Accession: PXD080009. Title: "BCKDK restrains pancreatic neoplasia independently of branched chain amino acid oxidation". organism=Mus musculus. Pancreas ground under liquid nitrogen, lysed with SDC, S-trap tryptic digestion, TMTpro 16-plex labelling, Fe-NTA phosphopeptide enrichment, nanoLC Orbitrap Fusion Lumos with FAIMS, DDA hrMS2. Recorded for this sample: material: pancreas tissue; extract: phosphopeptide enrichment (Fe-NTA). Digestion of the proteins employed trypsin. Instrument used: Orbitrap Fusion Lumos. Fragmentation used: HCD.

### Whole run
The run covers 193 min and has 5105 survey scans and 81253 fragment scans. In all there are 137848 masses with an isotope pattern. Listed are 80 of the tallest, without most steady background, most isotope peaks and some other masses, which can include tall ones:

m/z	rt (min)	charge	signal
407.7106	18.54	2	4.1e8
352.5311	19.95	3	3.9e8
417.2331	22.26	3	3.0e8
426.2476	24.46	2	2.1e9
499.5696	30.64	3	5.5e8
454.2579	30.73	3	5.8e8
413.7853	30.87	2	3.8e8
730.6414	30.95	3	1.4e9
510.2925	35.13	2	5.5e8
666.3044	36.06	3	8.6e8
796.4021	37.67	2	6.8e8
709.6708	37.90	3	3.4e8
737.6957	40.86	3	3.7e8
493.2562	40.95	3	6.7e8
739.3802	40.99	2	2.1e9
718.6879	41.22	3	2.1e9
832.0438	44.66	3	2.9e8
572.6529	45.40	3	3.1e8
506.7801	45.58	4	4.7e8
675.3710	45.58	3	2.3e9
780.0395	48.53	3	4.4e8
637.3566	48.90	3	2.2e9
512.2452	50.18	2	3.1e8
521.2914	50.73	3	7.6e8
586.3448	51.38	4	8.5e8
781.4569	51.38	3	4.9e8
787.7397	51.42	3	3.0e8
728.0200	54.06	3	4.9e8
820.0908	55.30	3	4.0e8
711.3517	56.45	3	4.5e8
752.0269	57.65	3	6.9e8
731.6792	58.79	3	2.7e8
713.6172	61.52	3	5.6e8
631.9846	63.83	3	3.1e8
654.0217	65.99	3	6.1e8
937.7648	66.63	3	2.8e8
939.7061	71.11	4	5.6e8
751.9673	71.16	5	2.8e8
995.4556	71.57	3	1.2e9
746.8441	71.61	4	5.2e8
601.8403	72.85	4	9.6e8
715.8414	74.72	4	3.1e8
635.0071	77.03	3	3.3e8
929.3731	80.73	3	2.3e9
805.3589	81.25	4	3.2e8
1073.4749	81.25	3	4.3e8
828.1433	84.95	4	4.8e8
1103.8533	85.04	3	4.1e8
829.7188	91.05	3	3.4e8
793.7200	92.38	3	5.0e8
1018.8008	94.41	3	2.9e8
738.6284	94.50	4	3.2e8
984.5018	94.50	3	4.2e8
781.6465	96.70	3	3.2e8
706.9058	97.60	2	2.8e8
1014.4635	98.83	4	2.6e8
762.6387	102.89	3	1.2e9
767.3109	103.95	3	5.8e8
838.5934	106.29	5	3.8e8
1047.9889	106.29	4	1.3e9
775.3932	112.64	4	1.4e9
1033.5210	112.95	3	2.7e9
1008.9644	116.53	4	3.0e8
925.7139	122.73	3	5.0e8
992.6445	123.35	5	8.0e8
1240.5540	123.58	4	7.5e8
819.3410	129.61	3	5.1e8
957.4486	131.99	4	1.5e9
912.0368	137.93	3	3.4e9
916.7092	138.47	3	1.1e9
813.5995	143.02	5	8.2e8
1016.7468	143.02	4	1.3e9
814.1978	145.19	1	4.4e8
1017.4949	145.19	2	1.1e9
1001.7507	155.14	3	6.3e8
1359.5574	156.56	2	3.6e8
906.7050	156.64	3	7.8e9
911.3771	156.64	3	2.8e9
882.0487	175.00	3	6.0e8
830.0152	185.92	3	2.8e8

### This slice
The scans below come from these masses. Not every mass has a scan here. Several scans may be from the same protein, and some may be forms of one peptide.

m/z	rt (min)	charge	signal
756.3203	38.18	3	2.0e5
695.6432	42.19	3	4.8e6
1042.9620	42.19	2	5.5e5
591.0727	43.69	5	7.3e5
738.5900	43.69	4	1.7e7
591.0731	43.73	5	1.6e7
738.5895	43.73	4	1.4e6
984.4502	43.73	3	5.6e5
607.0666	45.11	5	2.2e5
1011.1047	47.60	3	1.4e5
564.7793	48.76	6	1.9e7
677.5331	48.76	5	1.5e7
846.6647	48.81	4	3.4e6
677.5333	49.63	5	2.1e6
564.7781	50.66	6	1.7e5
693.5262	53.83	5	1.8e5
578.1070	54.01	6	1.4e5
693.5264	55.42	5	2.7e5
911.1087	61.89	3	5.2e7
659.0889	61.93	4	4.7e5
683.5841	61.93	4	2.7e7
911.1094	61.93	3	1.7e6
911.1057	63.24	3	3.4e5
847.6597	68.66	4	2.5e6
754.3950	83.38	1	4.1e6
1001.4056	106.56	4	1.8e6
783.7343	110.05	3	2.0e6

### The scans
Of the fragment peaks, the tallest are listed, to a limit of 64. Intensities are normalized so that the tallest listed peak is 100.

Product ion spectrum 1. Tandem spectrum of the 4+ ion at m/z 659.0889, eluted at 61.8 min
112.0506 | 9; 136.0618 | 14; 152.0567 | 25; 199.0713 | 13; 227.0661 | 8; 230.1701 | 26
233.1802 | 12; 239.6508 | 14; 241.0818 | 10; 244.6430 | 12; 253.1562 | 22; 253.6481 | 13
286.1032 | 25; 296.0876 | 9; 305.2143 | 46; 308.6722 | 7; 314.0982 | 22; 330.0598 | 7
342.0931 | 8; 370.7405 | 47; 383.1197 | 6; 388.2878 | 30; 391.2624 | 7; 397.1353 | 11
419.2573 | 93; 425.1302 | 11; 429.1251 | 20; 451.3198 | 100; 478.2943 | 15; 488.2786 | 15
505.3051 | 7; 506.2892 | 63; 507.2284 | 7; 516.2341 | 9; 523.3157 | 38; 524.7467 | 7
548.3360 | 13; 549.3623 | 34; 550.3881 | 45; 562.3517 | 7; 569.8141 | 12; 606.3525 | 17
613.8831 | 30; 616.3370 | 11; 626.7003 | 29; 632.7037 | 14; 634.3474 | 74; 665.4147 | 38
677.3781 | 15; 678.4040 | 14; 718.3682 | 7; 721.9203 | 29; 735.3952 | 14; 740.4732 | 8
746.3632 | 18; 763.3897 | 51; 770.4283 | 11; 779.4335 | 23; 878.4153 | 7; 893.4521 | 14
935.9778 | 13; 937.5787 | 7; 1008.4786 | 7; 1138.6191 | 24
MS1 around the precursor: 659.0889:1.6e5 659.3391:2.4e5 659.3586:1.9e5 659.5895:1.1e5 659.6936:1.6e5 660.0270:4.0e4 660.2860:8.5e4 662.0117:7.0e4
Suggested sequence: [TMTpro]-NSQEDS[Dehydrated]EDSEEK[TMTpro]DVK[TMTpro] 0.70; [TMTpro]-NSQEDSE[Dehydrated]DSEEK[TMTpro]DVK[TMTpro] 0.10; [TMTpro]-NSQEDSED[Dehydrated]SEEK[TMTpro]DVK[TMTpro] 0.05
These differ only in where the modification sits.
Peak identities for the leading candidate: int(S[Dehydrated]E) (199.0713), int(EDS[Dehydrated]-H2O) (296.0876), tag ion (305.2143), int(EDS[Dehydrated]) (314.0982), a1 (391.2624), b1 (419.2573), int(DS[Dehydrated]ED) (429.1251), y1 (451.3198), a2 (478.2943), b2-H2O (488.2786), b2 (506.2892), int(K[TMTpro]D) (548.3360), y4++ (549.3623), y2 (550.3881), int(EK[TMTpro]) (562.3517), a3 (606.3525), y5++ (613.8831), b3-H2O (616.3370), b3 (634.3474), y3 (665.4147), int(EK[TMTpro]D) (677.3781), y6++ (678.4040), y7++ (721.9203), a4 (735.3952), b4-NH3 (746.3632), b4 (763.3897), y8-H2O++ (770.4283), y8++ (779.4335), b5 (878.4153), y11++ (935.9778)

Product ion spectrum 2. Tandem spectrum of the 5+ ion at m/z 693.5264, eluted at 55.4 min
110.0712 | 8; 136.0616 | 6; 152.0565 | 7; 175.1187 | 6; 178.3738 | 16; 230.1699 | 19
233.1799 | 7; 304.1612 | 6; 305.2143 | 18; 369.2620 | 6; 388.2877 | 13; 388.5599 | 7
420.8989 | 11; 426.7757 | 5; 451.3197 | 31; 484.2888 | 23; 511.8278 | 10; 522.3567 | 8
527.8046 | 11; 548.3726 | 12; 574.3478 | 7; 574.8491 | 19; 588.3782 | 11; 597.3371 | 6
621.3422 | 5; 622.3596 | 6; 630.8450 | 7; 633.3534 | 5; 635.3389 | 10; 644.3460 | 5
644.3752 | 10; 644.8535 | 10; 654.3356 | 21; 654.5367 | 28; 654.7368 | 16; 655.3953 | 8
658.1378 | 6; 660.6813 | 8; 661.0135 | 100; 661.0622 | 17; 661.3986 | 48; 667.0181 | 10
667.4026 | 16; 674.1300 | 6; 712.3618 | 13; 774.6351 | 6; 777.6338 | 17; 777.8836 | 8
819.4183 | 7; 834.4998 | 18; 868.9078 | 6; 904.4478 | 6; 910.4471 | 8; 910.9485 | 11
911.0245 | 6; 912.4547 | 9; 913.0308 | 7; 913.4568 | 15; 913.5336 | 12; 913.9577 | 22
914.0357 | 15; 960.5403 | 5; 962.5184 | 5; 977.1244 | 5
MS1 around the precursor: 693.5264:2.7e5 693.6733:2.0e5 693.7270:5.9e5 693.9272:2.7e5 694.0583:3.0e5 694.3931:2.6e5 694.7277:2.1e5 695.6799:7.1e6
Suggested sequence: [TMTpro]-K[TMTpro]DDSHS[Phospho]AEDS[Phospho]EDEK[TMTpro]DDHK[TMTpro] 0.85; [TMTpro]-K[TMTpro]DDS[Phospho]HSAEDS[Phospho]EDEK[TMTpro]DDHK[TMTpro] 0.05
These differ only in where the modification sits.
Peak identities for the leading candidate: H immonium (110.0712), tag ion (305.2143), b1++ (369.2620), b2++ (426.7757), y1 (451.3197), b3++ (484.2888), b4++ (527.8046), y2 (588.3782), b6-H3PO4++ (630.8450), y10-H3PO4++ (904.4478)

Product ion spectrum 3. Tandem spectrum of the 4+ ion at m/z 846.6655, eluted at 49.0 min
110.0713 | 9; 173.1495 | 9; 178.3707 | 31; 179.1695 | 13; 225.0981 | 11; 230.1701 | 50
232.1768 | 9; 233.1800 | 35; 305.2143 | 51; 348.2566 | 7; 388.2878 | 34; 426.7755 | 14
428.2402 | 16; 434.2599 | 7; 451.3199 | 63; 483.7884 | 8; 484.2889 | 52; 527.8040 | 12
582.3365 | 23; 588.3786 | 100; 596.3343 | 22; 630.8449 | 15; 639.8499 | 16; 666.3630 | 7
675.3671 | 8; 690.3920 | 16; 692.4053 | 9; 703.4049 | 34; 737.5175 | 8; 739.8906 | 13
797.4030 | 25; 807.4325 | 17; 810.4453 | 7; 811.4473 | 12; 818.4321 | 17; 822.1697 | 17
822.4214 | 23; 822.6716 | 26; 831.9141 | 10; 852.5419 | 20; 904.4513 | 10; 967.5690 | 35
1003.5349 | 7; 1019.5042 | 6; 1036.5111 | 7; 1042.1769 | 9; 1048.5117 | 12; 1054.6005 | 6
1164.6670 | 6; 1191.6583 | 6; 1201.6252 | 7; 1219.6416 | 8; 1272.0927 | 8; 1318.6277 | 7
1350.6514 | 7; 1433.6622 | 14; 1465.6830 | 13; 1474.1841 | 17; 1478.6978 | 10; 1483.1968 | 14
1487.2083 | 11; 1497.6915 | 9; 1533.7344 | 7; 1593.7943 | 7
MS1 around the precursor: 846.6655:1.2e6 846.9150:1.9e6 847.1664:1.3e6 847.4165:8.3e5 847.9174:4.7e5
Compared with scan 2, this peptide measures about 79.96 Da lighter. Shared peaks include scan 2's b2++, b3++, b4++, y1 and y2.
Suggested sequence: [TMTpro]-K[TMTpro]DDSHSAEDS[Phospho]EDEK[TMTpro]DDHK[TMTpro] 0.99
Peak identities: H immonium (110.0713), int(SH) (225.0981), tag ion (305.2143), b2++ (426.7755), y1 (451.3199), b3++ (484.2889), b4++ (527.8040), y2 (588.3786), b5++ (596.3343), b6-H2O++ (630.8449), b6++ (639.8499), b7-H2O++ (666.3630), b7++ (675.3671), y6++ (690.3920), y3 (703.4049), b1 (737.5175), b8++ (739.8906), b9++ (797.4030), y4 (818.4321), prec-H3PO4++++ (822.1697), prec-H3PO4++++ 13C (822.4214), prec-H3PO4++++ 13C2 (822.6716), b10-H3PO4++ (831.9141), b2 (852.5419), y10-H3PO4++ (904.4513), b3 (967.5690), b4 (1054.6005), b5 (1191.6583), b9 (1593.7943)

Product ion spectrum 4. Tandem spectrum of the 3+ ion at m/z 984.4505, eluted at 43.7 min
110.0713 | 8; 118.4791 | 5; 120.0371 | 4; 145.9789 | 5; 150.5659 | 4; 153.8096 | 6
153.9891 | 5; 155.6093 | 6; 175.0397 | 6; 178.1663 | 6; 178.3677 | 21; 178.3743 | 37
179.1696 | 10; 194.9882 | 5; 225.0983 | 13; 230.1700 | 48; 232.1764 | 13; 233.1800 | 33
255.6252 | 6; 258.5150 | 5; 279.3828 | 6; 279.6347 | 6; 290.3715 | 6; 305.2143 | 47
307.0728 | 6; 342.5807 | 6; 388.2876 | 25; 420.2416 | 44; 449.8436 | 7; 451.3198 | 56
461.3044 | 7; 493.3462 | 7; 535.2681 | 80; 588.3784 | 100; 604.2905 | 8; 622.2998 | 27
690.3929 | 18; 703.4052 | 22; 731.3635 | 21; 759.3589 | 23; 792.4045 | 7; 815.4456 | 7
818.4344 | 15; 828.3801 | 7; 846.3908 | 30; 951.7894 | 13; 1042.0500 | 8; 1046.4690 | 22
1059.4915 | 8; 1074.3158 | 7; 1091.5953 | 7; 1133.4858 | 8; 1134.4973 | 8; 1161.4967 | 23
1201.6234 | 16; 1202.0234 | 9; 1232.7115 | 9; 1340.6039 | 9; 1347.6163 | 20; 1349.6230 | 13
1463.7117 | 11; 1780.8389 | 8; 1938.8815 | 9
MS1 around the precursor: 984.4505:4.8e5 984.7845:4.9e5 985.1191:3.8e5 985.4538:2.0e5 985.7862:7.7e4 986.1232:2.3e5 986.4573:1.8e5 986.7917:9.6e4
Compared with scan 3, this peptide measures about 432.30 Da lighter. Recurring here: that scan's y1, y2, y3, y4 and y6++. Moved by the same mass: scan 3's b2 to 420.2416 (b1 here), b3 to 535.2681 (b2 here), b4 to 622.2998 (b3 here), b5 to 759.3589 (b4 here), b9 to 1161.4967 (b8 here).
Suggested sequence: [TMTpro]-DDSHSAEDS[Phospho]EDEK[TMTpro]DDHK[TMTpro] 0.99
Peak identities: H immonium (110.0713), int(SH) (225.0983), tag ion (305.2143), b1 (420.2416), y1 (451.3198), b2 (535.2681), y2 (588.3784), b3-H2O (604.2905), b3 (622.2998), y6++ (690.3929), y3 (703.4052), a4 (731.3635), b4 (759.3589), int(DEK[TMTpro]D) (792.4045), y4 (818.4344), b5-H2O (828.3801), b5 (846.3908), prec-H3PO4+++ (951.7894), b7 (1046.4690), b8 (1161.4967), b16-H3PO4++ (1202.0234)

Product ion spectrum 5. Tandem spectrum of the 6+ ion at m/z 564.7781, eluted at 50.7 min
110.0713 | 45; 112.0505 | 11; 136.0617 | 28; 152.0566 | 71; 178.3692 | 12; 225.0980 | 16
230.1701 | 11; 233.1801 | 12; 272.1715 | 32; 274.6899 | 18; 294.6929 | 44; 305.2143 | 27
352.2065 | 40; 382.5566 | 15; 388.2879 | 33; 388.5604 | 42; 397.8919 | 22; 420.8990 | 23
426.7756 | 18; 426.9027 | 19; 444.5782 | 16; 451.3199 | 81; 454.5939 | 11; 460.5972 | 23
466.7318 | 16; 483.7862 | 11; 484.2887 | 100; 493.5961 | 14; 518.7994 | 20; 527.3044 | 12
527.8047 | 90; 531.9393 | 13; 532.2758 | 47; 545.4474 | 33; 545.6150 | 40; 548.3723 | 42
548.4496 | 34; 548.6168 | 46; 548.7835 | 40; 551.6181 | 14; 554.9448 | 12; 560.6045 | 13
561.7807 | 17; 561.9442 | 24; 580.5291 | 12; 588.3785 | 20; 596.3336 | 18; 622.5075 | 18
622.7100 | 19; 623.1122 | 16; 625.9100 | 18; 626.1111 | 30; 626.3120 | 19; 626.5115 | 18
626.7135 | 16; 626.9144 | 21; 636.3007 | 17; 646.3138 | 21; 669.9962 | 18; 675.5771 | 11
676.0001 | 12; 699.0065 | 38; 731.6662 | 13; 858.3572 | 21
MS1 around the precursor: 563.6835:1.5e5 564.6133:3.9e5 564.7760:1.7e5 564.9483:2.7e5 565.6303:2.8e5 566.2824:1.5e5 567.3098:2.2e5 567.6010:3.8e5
The same neutral mass as scan 3, in a different charge state, but 2 min later. A modification may sit on another residue here, which would move the fragments between the two sites. Recurring here: scan 3's b2++, b3++, b4++, b5++, y1 and y2.
Suggested sequence: [TMTpro]-K[TMTpro]DDSHS[Phospho]AEDSEDEK[TMTpro]DDHK[TMTpro] 0.70; [TMTpro]-K[TMTpro]DDSHSAEDS[Phospho]EDEK[TMTpro]DDHK[TMTpro] 0.25
These differ only in where the modification sits.
Peak identities for the leading candidate: H immonium (110.0713), y2++ (294.6929), tag ion (305.2143), y3++ (352.2065), b5+++ (397.8919), b2++ (426.7756), y1 (451.3199), y6+++ (460.5972), b3++ (484.2887), b4-H2O++ (518.7994), b4++ (527.8047), prec-H3PO4^6 (548.4496), prec-H3PO4^6 13C (548.6168), prec-H3PO4^6 13C2 (548.7835), prec-H2O^6 (561.7807), prec-NH3^6 (561.9442), y2 (588.3785), b5++ (596.3336), y12+++ (676.0001), y13+++ (731.6662)

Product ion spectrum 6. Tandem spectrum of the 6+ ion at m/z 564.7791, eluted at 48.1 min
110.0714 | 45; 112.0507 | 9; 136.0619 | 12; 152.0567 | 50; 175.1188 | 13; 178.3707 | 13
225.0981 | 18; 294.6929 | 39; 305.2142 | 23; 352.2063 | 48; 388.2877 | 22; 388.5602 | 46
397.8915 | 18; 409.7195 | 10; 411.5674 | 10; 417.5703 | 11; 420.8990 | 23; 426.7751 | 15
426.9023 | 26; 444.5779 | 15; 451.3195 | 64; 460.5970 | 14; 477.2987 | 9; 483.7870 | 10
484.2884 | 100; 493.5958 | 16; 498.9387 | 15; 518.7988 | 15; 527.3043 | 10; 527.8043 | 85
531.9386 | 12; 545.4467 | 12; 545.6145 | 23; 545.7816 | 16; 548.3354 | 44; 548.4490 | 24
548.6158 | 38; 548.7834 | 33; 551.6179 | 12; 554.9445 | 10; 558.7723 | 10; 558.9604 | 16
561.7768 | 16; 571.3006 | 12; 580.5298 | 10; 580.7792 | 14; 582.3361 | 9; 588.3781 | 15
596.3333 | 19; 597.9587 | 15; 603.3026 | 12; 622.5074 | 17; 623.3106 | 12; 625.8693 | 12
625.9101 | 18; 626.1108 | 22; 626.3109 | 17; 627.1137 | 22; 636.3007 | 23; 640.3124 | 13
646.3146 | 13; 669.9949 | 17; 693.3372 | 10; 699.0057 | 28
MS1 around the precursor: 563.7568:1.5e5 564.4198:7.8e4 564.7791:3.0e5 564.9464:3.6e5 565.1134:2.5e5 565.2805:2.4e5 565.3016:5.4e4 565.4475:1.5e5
Same neutral mass as scan 3, in a different charge state. A modification may sit on another residue here, which would move the fragments between the two sites. Shared peaks include that scan's b2++, b3++, b4++, b5++, y1 and y2.
Suggested sequence: [TMTpro]-K[TMTpro]DDSHS[Phospho]AEDSEDEK[TMTpro]DDHK[TMTpro] 0.65; [TMTpro]-K[TMTpro]DDSHSAEDS[Phospho]EDEK[TMTpro]DDHK[TMTpro] 0.30
These differ only in where the modification sits.
Peak identities for the leading candidate: H immonium (110.0714), y2++ (294.6929), tag ion (305.2142), y3++ (352.2063), b5+++ (397.8915), y4++ (409.7195), b2++ (426.7751), y1 (451.3195), y6+++ (460.5970), b3++ (484.2884), y7+++ (498.9387), b4-H2O++ (518.7988), b4++ (527.8043), prec-H3PO4^6 (548.4490), prec-H3PO4^6 13C (548.6158), prec-H3PO4^6 13C2 (548.7834), prec-H2O^6 (561.7768), y2 (588.3781), b5++ (596.3333), y5++ (625.8693)

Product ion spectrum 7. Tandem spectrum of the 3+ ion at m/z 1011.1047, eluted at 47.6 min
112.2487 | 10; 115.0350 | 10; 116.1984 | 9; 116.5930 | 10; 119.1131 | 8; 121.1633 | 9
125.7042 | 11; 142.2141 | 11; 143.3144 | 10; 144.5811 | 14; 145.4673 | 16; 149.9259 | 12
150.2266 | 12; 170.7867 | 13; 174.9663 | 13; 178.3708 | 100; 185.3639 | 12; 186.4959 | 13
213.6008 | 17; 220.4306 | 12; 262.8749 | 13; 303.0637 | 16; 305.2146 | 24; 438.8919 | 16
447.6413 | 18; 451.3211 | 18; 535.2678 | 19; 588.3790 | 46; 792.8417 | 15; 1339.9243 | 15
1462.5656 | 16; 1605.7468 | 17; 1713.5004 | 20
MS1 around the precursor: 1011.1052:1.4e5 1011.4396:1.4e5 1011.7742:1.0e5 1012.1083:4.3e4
Suggested sequence: [TMTpro]-DDSHS[Phospho]AEDS[Phospho]EDEK[TMTpro]DDHK[TMTpro] 0.30; [TMTpro]-DDS[Phospho]HSAEDS[Phospho]EDEK[TMTpro]DDHK[TMTpro] 0.15; [TMTpro]-DDS[Phospho]HS[Phospho]AEDSEDEK[TMTpro]DDHK[TMTpro] 0.15
These differ only in where the modification sits.
Peak identities for the leading candidate: tag ion (305.2146), y1 (451.3211), b2 (535.2678), y2 (588.3790)

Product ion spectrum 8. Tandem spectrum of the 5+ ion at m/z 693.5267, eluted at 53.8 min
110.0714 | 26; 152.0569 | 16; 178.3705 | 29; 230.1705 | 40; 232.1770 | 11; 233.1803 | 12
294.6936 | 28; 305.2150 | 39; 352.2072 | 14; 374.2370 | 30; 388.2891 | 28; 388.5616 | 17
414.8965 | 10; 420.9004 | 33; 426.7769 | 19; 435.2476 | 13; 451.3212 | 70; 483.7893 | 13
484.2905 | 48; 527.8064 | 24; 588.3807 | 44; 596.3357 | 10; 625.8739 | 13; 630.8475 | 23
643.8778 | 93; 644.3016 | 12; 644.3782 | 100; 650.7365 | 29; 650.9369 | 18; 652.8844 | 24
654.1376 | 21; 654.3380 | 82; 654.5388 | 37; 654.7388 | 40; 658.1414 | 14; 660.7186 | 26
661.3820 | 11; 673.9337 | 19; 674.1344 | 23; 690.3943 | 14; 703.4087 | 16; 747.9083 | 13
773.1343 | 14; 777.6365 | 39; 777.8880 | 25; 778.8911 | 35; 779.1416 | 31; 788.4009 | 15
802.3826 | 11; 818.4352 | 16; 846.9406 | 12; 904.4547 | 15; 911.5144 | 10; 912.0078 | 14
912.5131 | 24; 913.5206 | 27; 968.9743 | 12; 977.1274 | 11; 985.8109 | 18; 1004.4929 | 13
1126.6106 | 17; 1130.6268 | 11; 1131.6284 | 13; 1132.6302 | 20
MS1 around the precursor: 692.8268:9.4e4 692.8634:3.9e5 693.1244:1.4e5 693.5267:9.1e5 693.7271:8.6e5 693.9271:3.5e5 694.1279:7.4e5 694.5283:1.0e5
The same precursor as scan 2, but 2 min earlier. The peaks in common include scan 2's b2++, b3++, b4++, y1 and y2.
Suggested sequence: [TMTpro]-K[TMTpro]DDSHS[Phospho]AEDS[Phospho]EDEK[TMTpro]DDHK[TMTpro] 0.99
Peak identities: H immonium (110.0714), y2++ (294.6936), tag ion (305.2150), y3++ (352.2072), b2++ (426.7769), y1 (451.3212), b3++ (484.2905), b4++ (527.8064), y2 (588.3807), b5++ (596.3357), y5++ (625.8739), b6-H3PO4++ (630.8475), prec-H3PO4^5 (673.9337), prec-H3PO4^5 13C (674.1344), y6++ (690.3943), y3 (703.4087), y7++ (747.9083), b9-H3PO4++ (788.4009), y4 (818.4352), y9-H3PO4++ (846.9406), y10-H3PO4++ (904.4547), y11-H3PO4++ (968.9743), y12-H3PO4++ (1004.4929)

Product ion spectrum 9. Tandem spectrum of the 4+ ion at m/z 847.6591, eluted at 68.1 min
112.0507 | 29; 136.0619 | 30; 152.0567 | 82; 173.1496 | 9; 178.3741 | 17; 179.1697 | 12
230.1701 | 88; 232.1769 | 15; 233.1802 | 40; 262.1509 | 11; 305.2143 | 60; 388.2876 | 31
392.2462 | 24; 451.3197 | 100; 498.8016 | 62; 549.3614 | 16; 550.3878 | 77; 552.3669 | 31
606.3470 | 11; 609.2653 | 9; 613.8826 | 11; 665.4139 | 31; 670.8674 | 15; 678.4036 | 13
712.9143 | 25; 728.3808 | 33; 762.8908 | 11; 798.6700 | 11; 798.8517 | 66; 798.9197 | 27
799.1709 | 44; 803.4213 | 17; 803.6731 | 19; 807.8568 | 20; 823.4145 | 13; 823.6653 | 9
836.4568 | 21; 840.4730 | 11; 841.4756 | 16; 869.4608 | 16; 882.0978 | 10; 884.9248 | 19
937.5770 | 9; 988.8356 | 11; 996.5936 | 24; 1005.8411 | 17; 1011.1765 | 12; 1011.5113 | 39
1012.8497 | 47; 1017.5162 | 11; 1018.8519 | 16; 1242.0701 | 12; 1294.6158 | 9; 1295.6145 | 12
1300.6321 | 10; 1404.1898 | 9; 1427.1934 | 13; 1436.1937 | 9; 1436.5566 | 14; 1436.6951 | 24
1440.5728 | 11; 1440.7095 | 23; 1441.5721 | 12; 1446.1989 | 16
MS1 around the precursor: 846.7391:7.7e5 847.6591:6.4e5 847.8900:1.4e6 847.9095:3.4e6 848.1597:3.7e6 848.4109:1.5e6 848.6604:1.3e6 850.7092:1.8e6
Suggested sequence: [TMTpro]-SGK[TMTpro]NSQEDS[Phospho]EDS[Phospho]EEK[TMTpro]DVK[TMTpro] 0.40; [TMTpro]-SGK[TMTpro]NS[Phospho]QEDSEDS[Phospho]EEK[TMTpro]DVK[TMTpro] 0.40
These differ only in where the modification sits.
Peak identities for the leading candidate: tag ion (305.2143), b1 (392.2462), y1 (451.3197), y4++ (549.3614), y2 (550.3878), y5++ (613.8826), y3 (665.4139), y6++ (678.4036), y7-H3PO4++ (712.9143)

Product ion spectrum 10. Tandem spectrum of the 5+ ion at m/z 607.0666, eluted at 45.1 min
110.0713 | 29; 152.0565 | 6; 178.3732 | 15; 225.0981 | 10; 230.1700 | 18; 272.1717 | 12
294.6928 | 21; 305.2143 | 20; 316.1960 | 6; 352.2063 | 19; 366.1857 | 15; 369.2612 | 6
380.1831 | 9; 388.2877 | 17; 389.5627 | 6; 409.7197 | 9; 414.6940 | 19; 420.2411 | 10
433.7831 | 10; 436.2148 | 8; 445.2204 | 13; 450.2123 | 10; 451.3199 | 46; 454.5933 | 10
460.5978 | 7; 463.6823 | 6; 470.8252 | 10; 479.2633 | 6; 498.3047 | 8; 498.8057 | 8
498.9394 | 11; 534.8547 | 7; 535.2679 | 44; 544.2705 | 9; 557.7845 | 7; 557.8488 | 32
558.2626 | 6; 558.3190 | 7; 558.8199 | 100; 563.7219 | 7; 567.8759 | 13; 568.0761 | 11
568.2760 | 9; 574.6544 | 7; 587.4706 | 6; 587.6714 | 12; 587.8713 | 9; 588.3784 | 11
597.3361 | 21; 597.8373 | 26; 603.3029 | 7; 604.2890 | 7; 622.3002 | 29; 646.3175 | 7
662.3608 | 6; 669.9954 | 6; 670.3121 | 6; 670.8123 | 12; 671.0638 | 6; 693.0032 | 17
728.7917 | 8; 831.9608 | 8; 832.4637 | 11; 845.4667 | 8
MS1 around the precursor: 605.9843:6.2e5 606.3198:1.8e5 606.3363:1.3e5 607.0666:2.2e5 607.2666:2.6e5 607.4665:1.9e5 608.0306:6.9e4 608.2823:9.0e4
Against scan 4, the neutral mass is about 79.97 Da heavier. The peaks in common include scan 4's b1, b2, b3, y1 and y2.
Suggested sequence: [TMTpro]-DDSHS[Phospho]AEDS[Phospho]EDEK[TMTpro]DDHK[TMTpro] 0.98
Peak identities: H immonium (110.0713), y2++ (294.6928), tag ion (305.2143), y3++ (352.2063), b4++ (380.1831), y4++ (409.7197), b5-H3PO4++ (414.6940), b1 (420.2411), b6-H3PO4++ (450.2123), y1 (451.3199), y6+++ (460.5978), b5++ (463.6823), y7+++ (498.9394), b2 (535.2679), b7++ (563.7219), prec-H3PO4^5 (587.4706), prec-H3PO4^5 13C (587.6714), prec-H3PO4^5 13C2 (587.8713), y2 (588.3784), b3-H2O (604.2890), b3 (622.3002)

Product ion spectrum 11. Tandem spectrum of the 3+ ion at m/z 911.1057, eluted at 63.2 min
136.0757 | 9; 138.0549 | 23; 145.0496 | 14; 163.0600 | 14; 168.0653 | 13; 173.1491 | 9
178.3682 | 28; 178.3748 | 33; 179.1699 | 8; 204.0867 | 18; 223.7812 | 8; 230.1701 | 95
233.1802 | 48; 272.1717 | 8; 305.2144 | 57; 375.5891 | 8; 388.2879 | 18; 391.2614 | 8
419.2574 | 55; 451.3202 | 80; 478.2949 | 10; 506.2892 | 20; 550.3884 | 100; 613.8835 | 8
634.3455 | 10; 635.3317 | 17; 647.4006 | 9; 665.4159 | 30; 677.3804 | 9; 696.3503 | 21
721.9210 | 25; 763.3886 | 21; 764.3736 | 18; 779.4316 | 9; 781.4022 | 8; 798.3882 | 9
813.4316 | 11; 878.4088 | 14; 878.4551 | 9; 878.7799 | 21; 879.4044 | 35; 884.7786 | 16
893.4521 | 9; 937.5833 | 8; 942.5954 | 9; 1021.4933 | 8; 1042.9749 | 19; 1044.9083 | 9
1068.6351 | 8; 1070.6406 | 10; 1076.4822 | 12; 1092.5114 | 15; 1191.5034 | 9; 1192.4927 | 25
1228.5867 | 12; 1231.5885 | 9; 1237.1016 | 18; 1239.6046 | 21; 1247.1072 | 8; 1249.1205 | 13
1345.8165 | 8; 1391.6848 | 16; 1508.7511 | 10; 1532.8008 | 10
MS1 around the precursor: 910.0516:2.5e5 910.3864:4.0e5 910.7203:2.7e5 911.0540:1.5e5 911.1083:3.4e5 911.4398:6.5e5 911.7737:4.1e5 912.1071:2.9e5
Suggested sequence: [TMTpro]-NSQEDS[Phospho]EDSEEK[TMTpro]DVK[TMTpro] 0.99
Peak identities: tag ion (305.2144), a1 (391.2614), b1 (419.2574), y1 (451.3202), a2 (478.2949), b2 (506.2892), y2 (550.3884), y5++ (613.8835), b3 (634.3455), y3-H2O (647.4006), y3 (665.4159), int(EK[TMTpro]D) (677.3804), y7++ (721.9210), b4 (763.3886), y8++ (779.4316), b5 (878.4088), prec-H3PO4+++ (878.4551), b7-H3PO4 (1076.4822), b8-H3PO4 (1191.5034)

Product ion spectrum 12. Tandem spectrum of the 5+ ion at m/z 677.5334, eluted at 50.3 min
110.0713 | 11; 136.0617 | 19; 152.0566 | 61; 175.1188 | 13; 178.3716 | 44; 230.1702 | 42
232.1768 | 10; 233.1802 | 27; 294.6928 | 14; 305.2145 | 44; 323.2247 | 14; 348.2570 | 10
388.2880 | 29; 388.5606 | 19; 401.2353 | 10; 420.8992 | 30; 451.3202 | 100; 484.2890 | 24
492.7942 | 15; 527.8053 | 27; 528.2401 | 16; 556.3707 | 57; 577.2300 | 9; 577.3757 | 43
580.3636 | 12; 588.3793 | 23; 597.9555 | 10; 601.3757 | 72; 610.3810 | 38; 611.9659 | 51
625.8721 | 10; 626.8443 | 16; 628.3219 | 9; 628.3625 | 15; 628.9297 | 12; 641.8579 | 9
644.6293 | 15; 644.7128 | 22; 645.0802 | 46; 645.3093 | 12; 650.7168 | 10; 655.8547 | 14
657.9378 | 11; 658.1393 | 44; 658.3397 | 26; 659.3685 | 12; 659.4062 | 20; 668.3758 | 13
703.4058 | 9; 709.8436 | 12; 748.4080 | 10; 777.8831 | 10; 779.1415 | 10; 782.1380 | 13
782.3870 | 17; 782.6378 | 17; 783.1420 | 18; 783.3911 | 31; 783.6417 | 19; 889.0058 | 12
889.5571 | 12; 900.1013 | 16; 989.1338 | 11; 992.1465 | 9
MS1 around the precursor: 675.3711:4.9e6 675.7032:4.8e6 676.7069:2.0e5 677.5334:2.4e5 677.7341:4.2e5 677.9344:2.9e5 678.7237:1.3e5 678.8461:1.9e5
The same neutral mass as scan 3, at another charge. A modification may sit on another residue here, which would move the fragments between the two sites. Recurring here: that scan's b3++, b4++, y1, y2 and y3.
Suggested sequence: [TMTpro]-K[TMTpro]DDSHS[Phospho]AEDSEDEK[TMTpro]DDHK[TMTpro] 0.65; [TMTpro]-K[TMTpro]DDSHSAEDS[Phospho]EDEK[TMTpro]DDHK[TMTpro] 0.20
These differ only in where the modification sits.
Peak identities for the leading candidate: H immonium (110.0713), y2++ (294.6928), tag ion (305.2145), y1 (451.3202), b3++ (484.2890), b4++ (527.8053), y2 (588.3793), y5++ (625.8721), prec-H3PO4^5 (657.9378), y3 (703.4058)

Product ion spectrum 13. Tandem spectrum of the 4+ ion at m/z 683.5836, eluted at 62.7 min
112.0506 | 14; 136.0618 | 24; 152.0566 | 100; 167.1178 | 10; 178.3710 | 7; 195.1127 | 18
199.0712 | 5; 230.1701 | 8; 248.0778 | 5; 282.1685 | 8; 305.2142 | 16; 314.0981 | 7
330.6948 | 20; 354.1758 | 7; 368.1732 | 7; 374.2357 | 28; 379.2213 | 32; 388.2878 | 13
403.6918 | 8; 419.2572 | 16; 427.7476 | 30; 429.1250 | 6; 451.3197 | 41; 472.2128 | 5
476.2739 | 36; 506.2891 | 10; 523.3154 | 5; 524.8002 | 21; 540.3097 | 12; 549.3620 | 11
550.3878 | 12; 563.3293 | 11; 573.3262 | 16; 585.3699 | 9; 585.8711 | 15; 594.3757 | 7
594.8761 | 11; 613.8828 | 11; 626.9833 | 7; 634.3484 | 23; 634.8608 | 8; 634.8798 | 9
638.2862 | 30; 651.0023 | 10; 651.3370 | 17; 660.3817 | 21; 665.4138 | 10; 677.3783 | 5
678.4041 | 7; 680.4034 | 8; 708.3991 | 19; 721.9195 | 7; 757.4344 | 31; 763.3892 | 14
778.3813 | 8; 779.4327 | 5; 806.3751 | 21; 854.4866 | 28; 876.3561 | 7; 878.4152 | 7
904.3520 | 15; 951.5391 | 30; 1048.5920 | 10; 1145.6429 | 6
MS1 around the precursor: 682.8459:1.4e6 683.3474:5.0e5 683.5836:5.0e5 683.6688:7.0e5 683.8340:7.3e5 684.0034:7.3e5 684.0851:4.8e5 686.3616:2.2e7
The same neutral mass as scan 11, in a different charge state. The peaks in common include that scan's b4, b5, y1, y2, y3, y5++, y7++ and y8++.
Suggested sequence: [TMTpro]-NSQEDS[Phospho]EDSEEK[TMTpro]DVK[TMTpro] 0.98
Peak identities: tag ion (305.2142), b1 (419.2572), y1 (451.3197), b2 (506.2891), y4++ (549.3620), y2 (550.3878), y5++ (613.8828), b3 (634.3484), y3 (665.4138), y6++ (678.4041), y7++ (721.9195), b4 (763.3892), y8++ (779.4327), b5 (878.4152)

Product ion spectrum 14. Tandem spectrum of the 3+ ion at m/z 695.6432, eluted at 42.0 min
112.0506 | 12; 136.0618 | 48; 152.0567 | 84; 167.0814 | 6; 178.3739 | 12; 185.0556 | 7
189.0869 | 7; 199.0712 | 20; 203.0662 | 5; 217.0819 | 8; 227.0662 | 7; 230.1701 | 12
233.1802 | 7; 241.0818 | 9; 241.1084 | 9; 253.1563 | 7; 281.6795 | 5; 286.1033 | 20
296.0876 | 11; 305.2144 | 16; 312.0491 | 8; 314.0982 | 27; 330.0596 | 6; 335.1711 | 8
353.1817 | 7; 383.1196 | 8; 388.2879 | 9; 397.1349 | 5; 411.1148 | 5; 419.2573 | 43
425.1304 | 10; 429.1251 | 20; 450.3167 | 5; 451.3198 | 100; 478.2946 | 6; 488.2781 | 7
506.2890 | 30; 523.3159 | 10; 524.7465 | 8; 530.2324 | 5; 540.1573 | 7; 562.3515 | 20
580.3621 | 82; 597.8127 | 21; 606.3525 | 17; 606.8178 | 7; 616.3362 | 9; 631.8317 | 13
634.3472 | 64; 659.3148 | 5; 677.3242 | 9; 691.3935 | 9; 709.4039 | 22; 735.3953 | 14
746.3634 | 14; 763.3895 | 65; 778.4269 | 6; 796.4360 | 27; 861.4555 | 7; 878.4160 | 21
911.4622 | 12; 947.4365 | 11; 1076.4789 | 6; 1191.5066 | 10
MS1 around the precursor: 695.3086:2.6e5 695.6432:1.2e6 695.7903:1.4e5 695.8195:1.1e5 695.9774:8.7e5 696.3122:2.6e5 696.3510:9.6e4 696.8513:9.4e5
Against scan 11, this peptide measures about 646.39 Da lighter. The peaks in common include scan 11's b1, b2, b3, b4, b5 and y1.
Suggested sequence: [TMTpro]-NSQEDS[Phospho]EDSEEK[TMTpro] 0.99
Peak identities: int(DS-H2O) (185.0556), int(SE-CO) (189.0869), int(SE-H2O) (199.0712), int(DS) (203.0662), int(SE) (217.0819), y2-H2O++ (281.6795), tag ion (305.2144), b1 (419.2573), y1 (451.3198), a2 (478.2946), b2-H2O (488.2781), b2 (506.2890), y2-H2O (562.3515), y2 (580.3621), a3 (606.3525), b3-H2O (616.3362), b3 (634.3472), y3-H2O (691.3935), y3 (709.4039), a4 (735.3953), b4-NH3 (746.3634), b4 (763.3895), y4-H2O (778.4269), y4 (796.4360), b5 (878.4160), y5 (911.4622), b6-H3PO4 (947.4365), b7-H3PO4 (1076.4789), b8-H3PO4 (1191.5066)

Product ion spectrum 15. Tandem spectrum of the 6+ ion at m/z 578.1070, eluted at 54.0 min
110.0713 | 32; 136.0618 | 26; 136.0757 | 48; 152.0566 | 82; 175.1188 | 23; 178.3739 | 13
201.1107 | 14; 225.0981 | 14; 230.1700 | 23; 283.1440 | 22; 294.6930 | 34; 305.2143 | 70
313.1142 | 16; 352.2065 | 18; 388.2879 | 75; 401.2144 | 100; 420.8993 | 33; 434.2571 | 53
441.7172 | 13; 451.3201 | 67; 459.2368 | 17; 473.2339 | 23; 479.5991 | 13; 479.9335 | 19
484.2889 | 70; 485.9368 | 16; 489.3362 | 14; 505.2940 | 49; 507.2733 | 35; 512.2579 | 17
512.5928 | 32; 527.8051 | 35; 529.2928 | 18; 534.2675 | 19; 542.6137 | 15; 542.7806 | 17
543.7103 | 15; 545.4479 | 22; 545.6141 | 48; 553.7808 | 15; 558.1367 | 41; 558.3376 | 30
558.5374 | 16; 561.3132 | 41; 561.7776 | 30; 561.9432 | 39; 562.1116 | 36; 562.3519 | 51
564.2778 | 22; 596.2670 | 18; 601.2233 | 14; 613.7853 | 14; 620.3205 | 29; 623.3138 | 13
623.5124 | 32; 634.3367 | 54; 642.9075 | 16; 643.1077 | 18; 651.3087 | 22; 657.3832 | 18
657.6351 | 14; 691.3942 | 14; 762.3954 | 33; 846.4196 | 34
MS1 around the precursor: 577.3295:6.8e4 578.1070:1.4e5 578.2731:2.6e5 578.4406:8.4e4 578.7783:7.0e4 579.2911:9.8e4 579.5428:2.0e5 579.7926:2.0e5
The same neutral mass as scan 8, in a different charge state and at about the same time. Recurring here: that scan's b3++, b4++, y1, y2++ and y3++.
Suggested sequence: [TMTpro]-K[TMTpro]DDSHS[Phospho]AEDS[Phospho]EDEK[TMTpro]DDHK[TMTpro] 0.70; [TMTpro]-K[TMTpro]DDS[Phospho]HS[Phospho]AEDSEDEK[TMTpro]DDHK[TMTpro] 0.20
These differ only in where the modification sits.
Peak identities for the leading candidate: H immonium (110.0713), y2++ (294.6930), tag ion (305.2143), y3++ (352.2065), y1 (451.3201), b3++ (484.2889), b4++ (527.8051), prec-H3PO4^6 (561.7776), prec-H3PO4^6 13C (561.9432), prec-H3PO4^6 13C2 (562.1116)

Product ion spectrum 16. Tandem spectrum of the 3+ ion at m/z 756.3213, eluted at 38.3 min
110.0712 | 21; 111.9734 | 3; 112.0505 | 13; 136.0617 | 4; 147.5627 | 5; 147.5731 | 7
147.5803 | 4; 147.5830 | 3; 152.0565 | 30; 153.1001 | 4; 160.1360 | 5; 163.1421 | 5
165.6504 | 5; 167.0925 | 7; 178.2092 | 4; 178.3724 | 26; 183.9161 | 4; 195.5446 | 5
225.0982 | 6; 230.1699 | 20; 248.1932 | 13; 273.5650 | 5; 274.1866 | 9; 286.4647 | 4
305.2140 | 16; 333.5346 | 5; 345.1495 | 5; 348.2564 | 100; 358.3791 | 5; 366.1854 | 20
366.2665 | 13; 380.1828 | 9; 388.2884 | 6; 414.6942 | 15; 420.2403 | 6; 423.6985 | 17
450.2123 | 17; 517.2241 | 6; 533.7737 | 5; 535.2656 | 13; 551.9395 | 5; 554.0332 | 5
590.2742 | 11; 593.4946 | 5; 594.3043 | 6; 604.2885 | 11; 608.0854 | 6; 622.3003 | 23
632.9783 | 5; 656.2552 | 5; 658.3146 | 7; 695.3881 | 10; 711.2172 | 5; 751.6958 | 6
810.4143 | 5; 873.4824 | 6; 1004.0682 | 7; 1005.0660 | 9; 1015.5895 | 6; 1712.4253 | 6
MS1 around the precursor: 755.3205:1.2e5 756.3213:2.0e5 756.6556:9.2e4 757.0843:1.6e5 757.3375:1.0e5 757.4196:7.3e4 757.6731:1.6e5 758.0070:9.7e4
Against scan 4, this peptide measures about 684.39 Da lighter. Shared peaks include that scan's b1, b2 and b3.
Suggested sequence: [TMTpro]-DDSHS[Phospho]AEDSEDEK[TMTpro]D 0.85; [TMTpro]-DDSHSAEDS[Phospho]EDEK[TMTpro]D 0.10
These differ only in where the modification sits.
Peak identities for the leading candidate: H immonium (110.0712), tag ion (305.2140), b4++ (380.1828), b5-H3PO4++ (414.6942), b1 (420.2403), b6-H3PO4++ (450.2123), b2 (535.2656), a3 (594.3043), b3-H2O (604.2885), b3 (622.3003), y3 (695.3881), y4 (810.4143)

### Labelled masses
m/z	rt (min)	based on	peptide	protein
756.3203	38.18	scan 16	[TMTpro]-DDSHS[Phospho]AEDSEDEK[TMTpro]D (site uncertain)	Nucks1
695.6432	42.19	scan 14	[TMTpro]-NSQEDS[Phospho]EDSEEK[TMTpro]	Nucks1
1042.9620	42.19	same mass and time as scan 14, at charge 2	[TMTpro]-NSQEDS[Phospho]EDSEEK[TMTpro]	Nucks1
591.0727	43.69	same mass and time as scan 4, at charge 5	[TMTpro]-DDSHSAEDS[Phospho]EDEK[TMTpro]DDHK[TMTpro]	Nucks1
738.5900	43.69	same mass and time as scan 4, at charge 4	[TMTpro]-DDSHSAEDS[Phospho]EDEK[TMTpro]DDHK[TMTpro]	Nucks1
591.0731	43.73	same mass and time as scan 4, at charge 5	[TMTpro]-DDSHSAEDS[Phospho]EDEK[TMTpro]DDHK[TMTpro]	Nucks1
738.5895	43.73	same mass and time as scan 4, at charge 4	[TMTpro]-DDSHSAEDS[Phospho]EDEK[TMTpro]DDHK[TMTpro]	Nucks1
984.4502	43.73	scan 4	[TMTpro]-DDSHSAEDS[Phospho]EDEK[TMTpro]DDHK[TMTpro]	Nucks1
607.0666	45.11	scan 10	[TMTpro]-DDSHS[Phospho]AEDS[Phospho]EDEK[TMTpro]DDHK[TMTpro]	Nucks1
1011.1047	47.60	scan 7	[TMTpro]-DDSHS[Phospho]AEDS[Phospho]EDEK[TMTpro]DDHK[TMTpro] (only a guess)	Nucks1, if the peptide is right
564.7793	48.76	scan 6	[TMTpro]-K[TMTpro]DDSHS[Phospho]AEDSEDEK[TMTpro]DDHK[TMTpro] (site uncertain)	Nucks1
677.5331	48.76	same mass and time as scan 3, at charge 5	[TMTpro]-K[TMTpro]DDSHSAEDS[Phospho]EDEK[TMTpro]DDHK[TMTpro]	Nucks1
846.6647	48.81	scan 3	[TMTpro]-K[TMTpro]DDSHSAEDS[Phospho]EDEK[TMTpro]DDHK[TMTpro]	Nucks1
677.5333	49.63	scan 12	[TMTpro]-K[TMTpro]DDSHS[Phospho]AEDSEDEK[TMTpro]DDHK[TMTpro] (site uncertain)	Nucks1
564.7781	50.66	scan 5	[TMTpro]-K[TMTpro]DDSHS[Phospho]AEDSEDEK[TMTpro]DDHK[TMTpro] (site uncertain)	Nucks1
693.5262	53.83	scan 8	[TMTpro]-K[TMTpro]DDSHS[Phospho]AEDS[Phospho]EDEK[TMTpro]DDHK[TMTpro]	Nucks1
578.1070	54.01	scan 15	[TMTpro]-K[TMTpro]DDSHS[Phospho]AEDS[Phospho]EDEK[TMTpro]DDHK[TMTpro] (site uncertain)	Nucks1
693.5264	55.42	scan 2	[TMTpro]-K[TMTpro]DDSHS[Phospho]AEDS[Phospho]EDEK[TMTpro]DDHK[TMTpro] (site uncertain)	Nucks1
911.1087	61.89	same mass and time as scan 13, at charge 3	[TMTpro]-NSQEDS[Phospho]EDSEEK[TMTpro]DVK[TMTpro]	Nucks1
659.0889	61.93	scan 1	[TMTpro]-NSQEDS[Dehydrated]EDSEEK[TMTpro]DVK[TMTpro] (site uncertain)	Nucks1
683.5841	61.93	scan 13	[TMTpro]-NSQEDS[Phospho]EDSEEK[TMTpro]DVK[TMTpro]	Nucks1
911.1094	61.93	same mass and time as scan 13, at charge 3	[TMTpro]-NSQEDS[Phospho]EDSEEK[TMTpro]DVK[TMTpro]	Nucks1
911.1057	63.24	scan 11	[TMTpro]-NSQEDS[Phospho]EDSEEK[TMTpro]DVK[TMTpro]	Nucks1
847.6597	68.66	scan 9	[TMTpro]-SGK[TMTpro]NSQEDS[Phospho]EDS[Phospho]EEK[TMTpro]DVK[TMTpro] (only a guess)	Nucks1, if the peptide is right
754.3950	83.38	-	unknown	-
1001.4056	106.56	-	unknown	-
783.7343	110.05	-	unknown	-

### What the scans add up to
- Scans 1, 2, 3, 4, 5, 6, 8, 10, 11, 12, 13, 14, 15 and 16: 5 peptides of Nuclear ubiquitous casein and cyclin-dependent kinase substrate 1 (Nucks1, Q80XU3). These scans cover residues 53-67 and 70-87 of its 234 residues. Scans 7 and 9 may belong here too.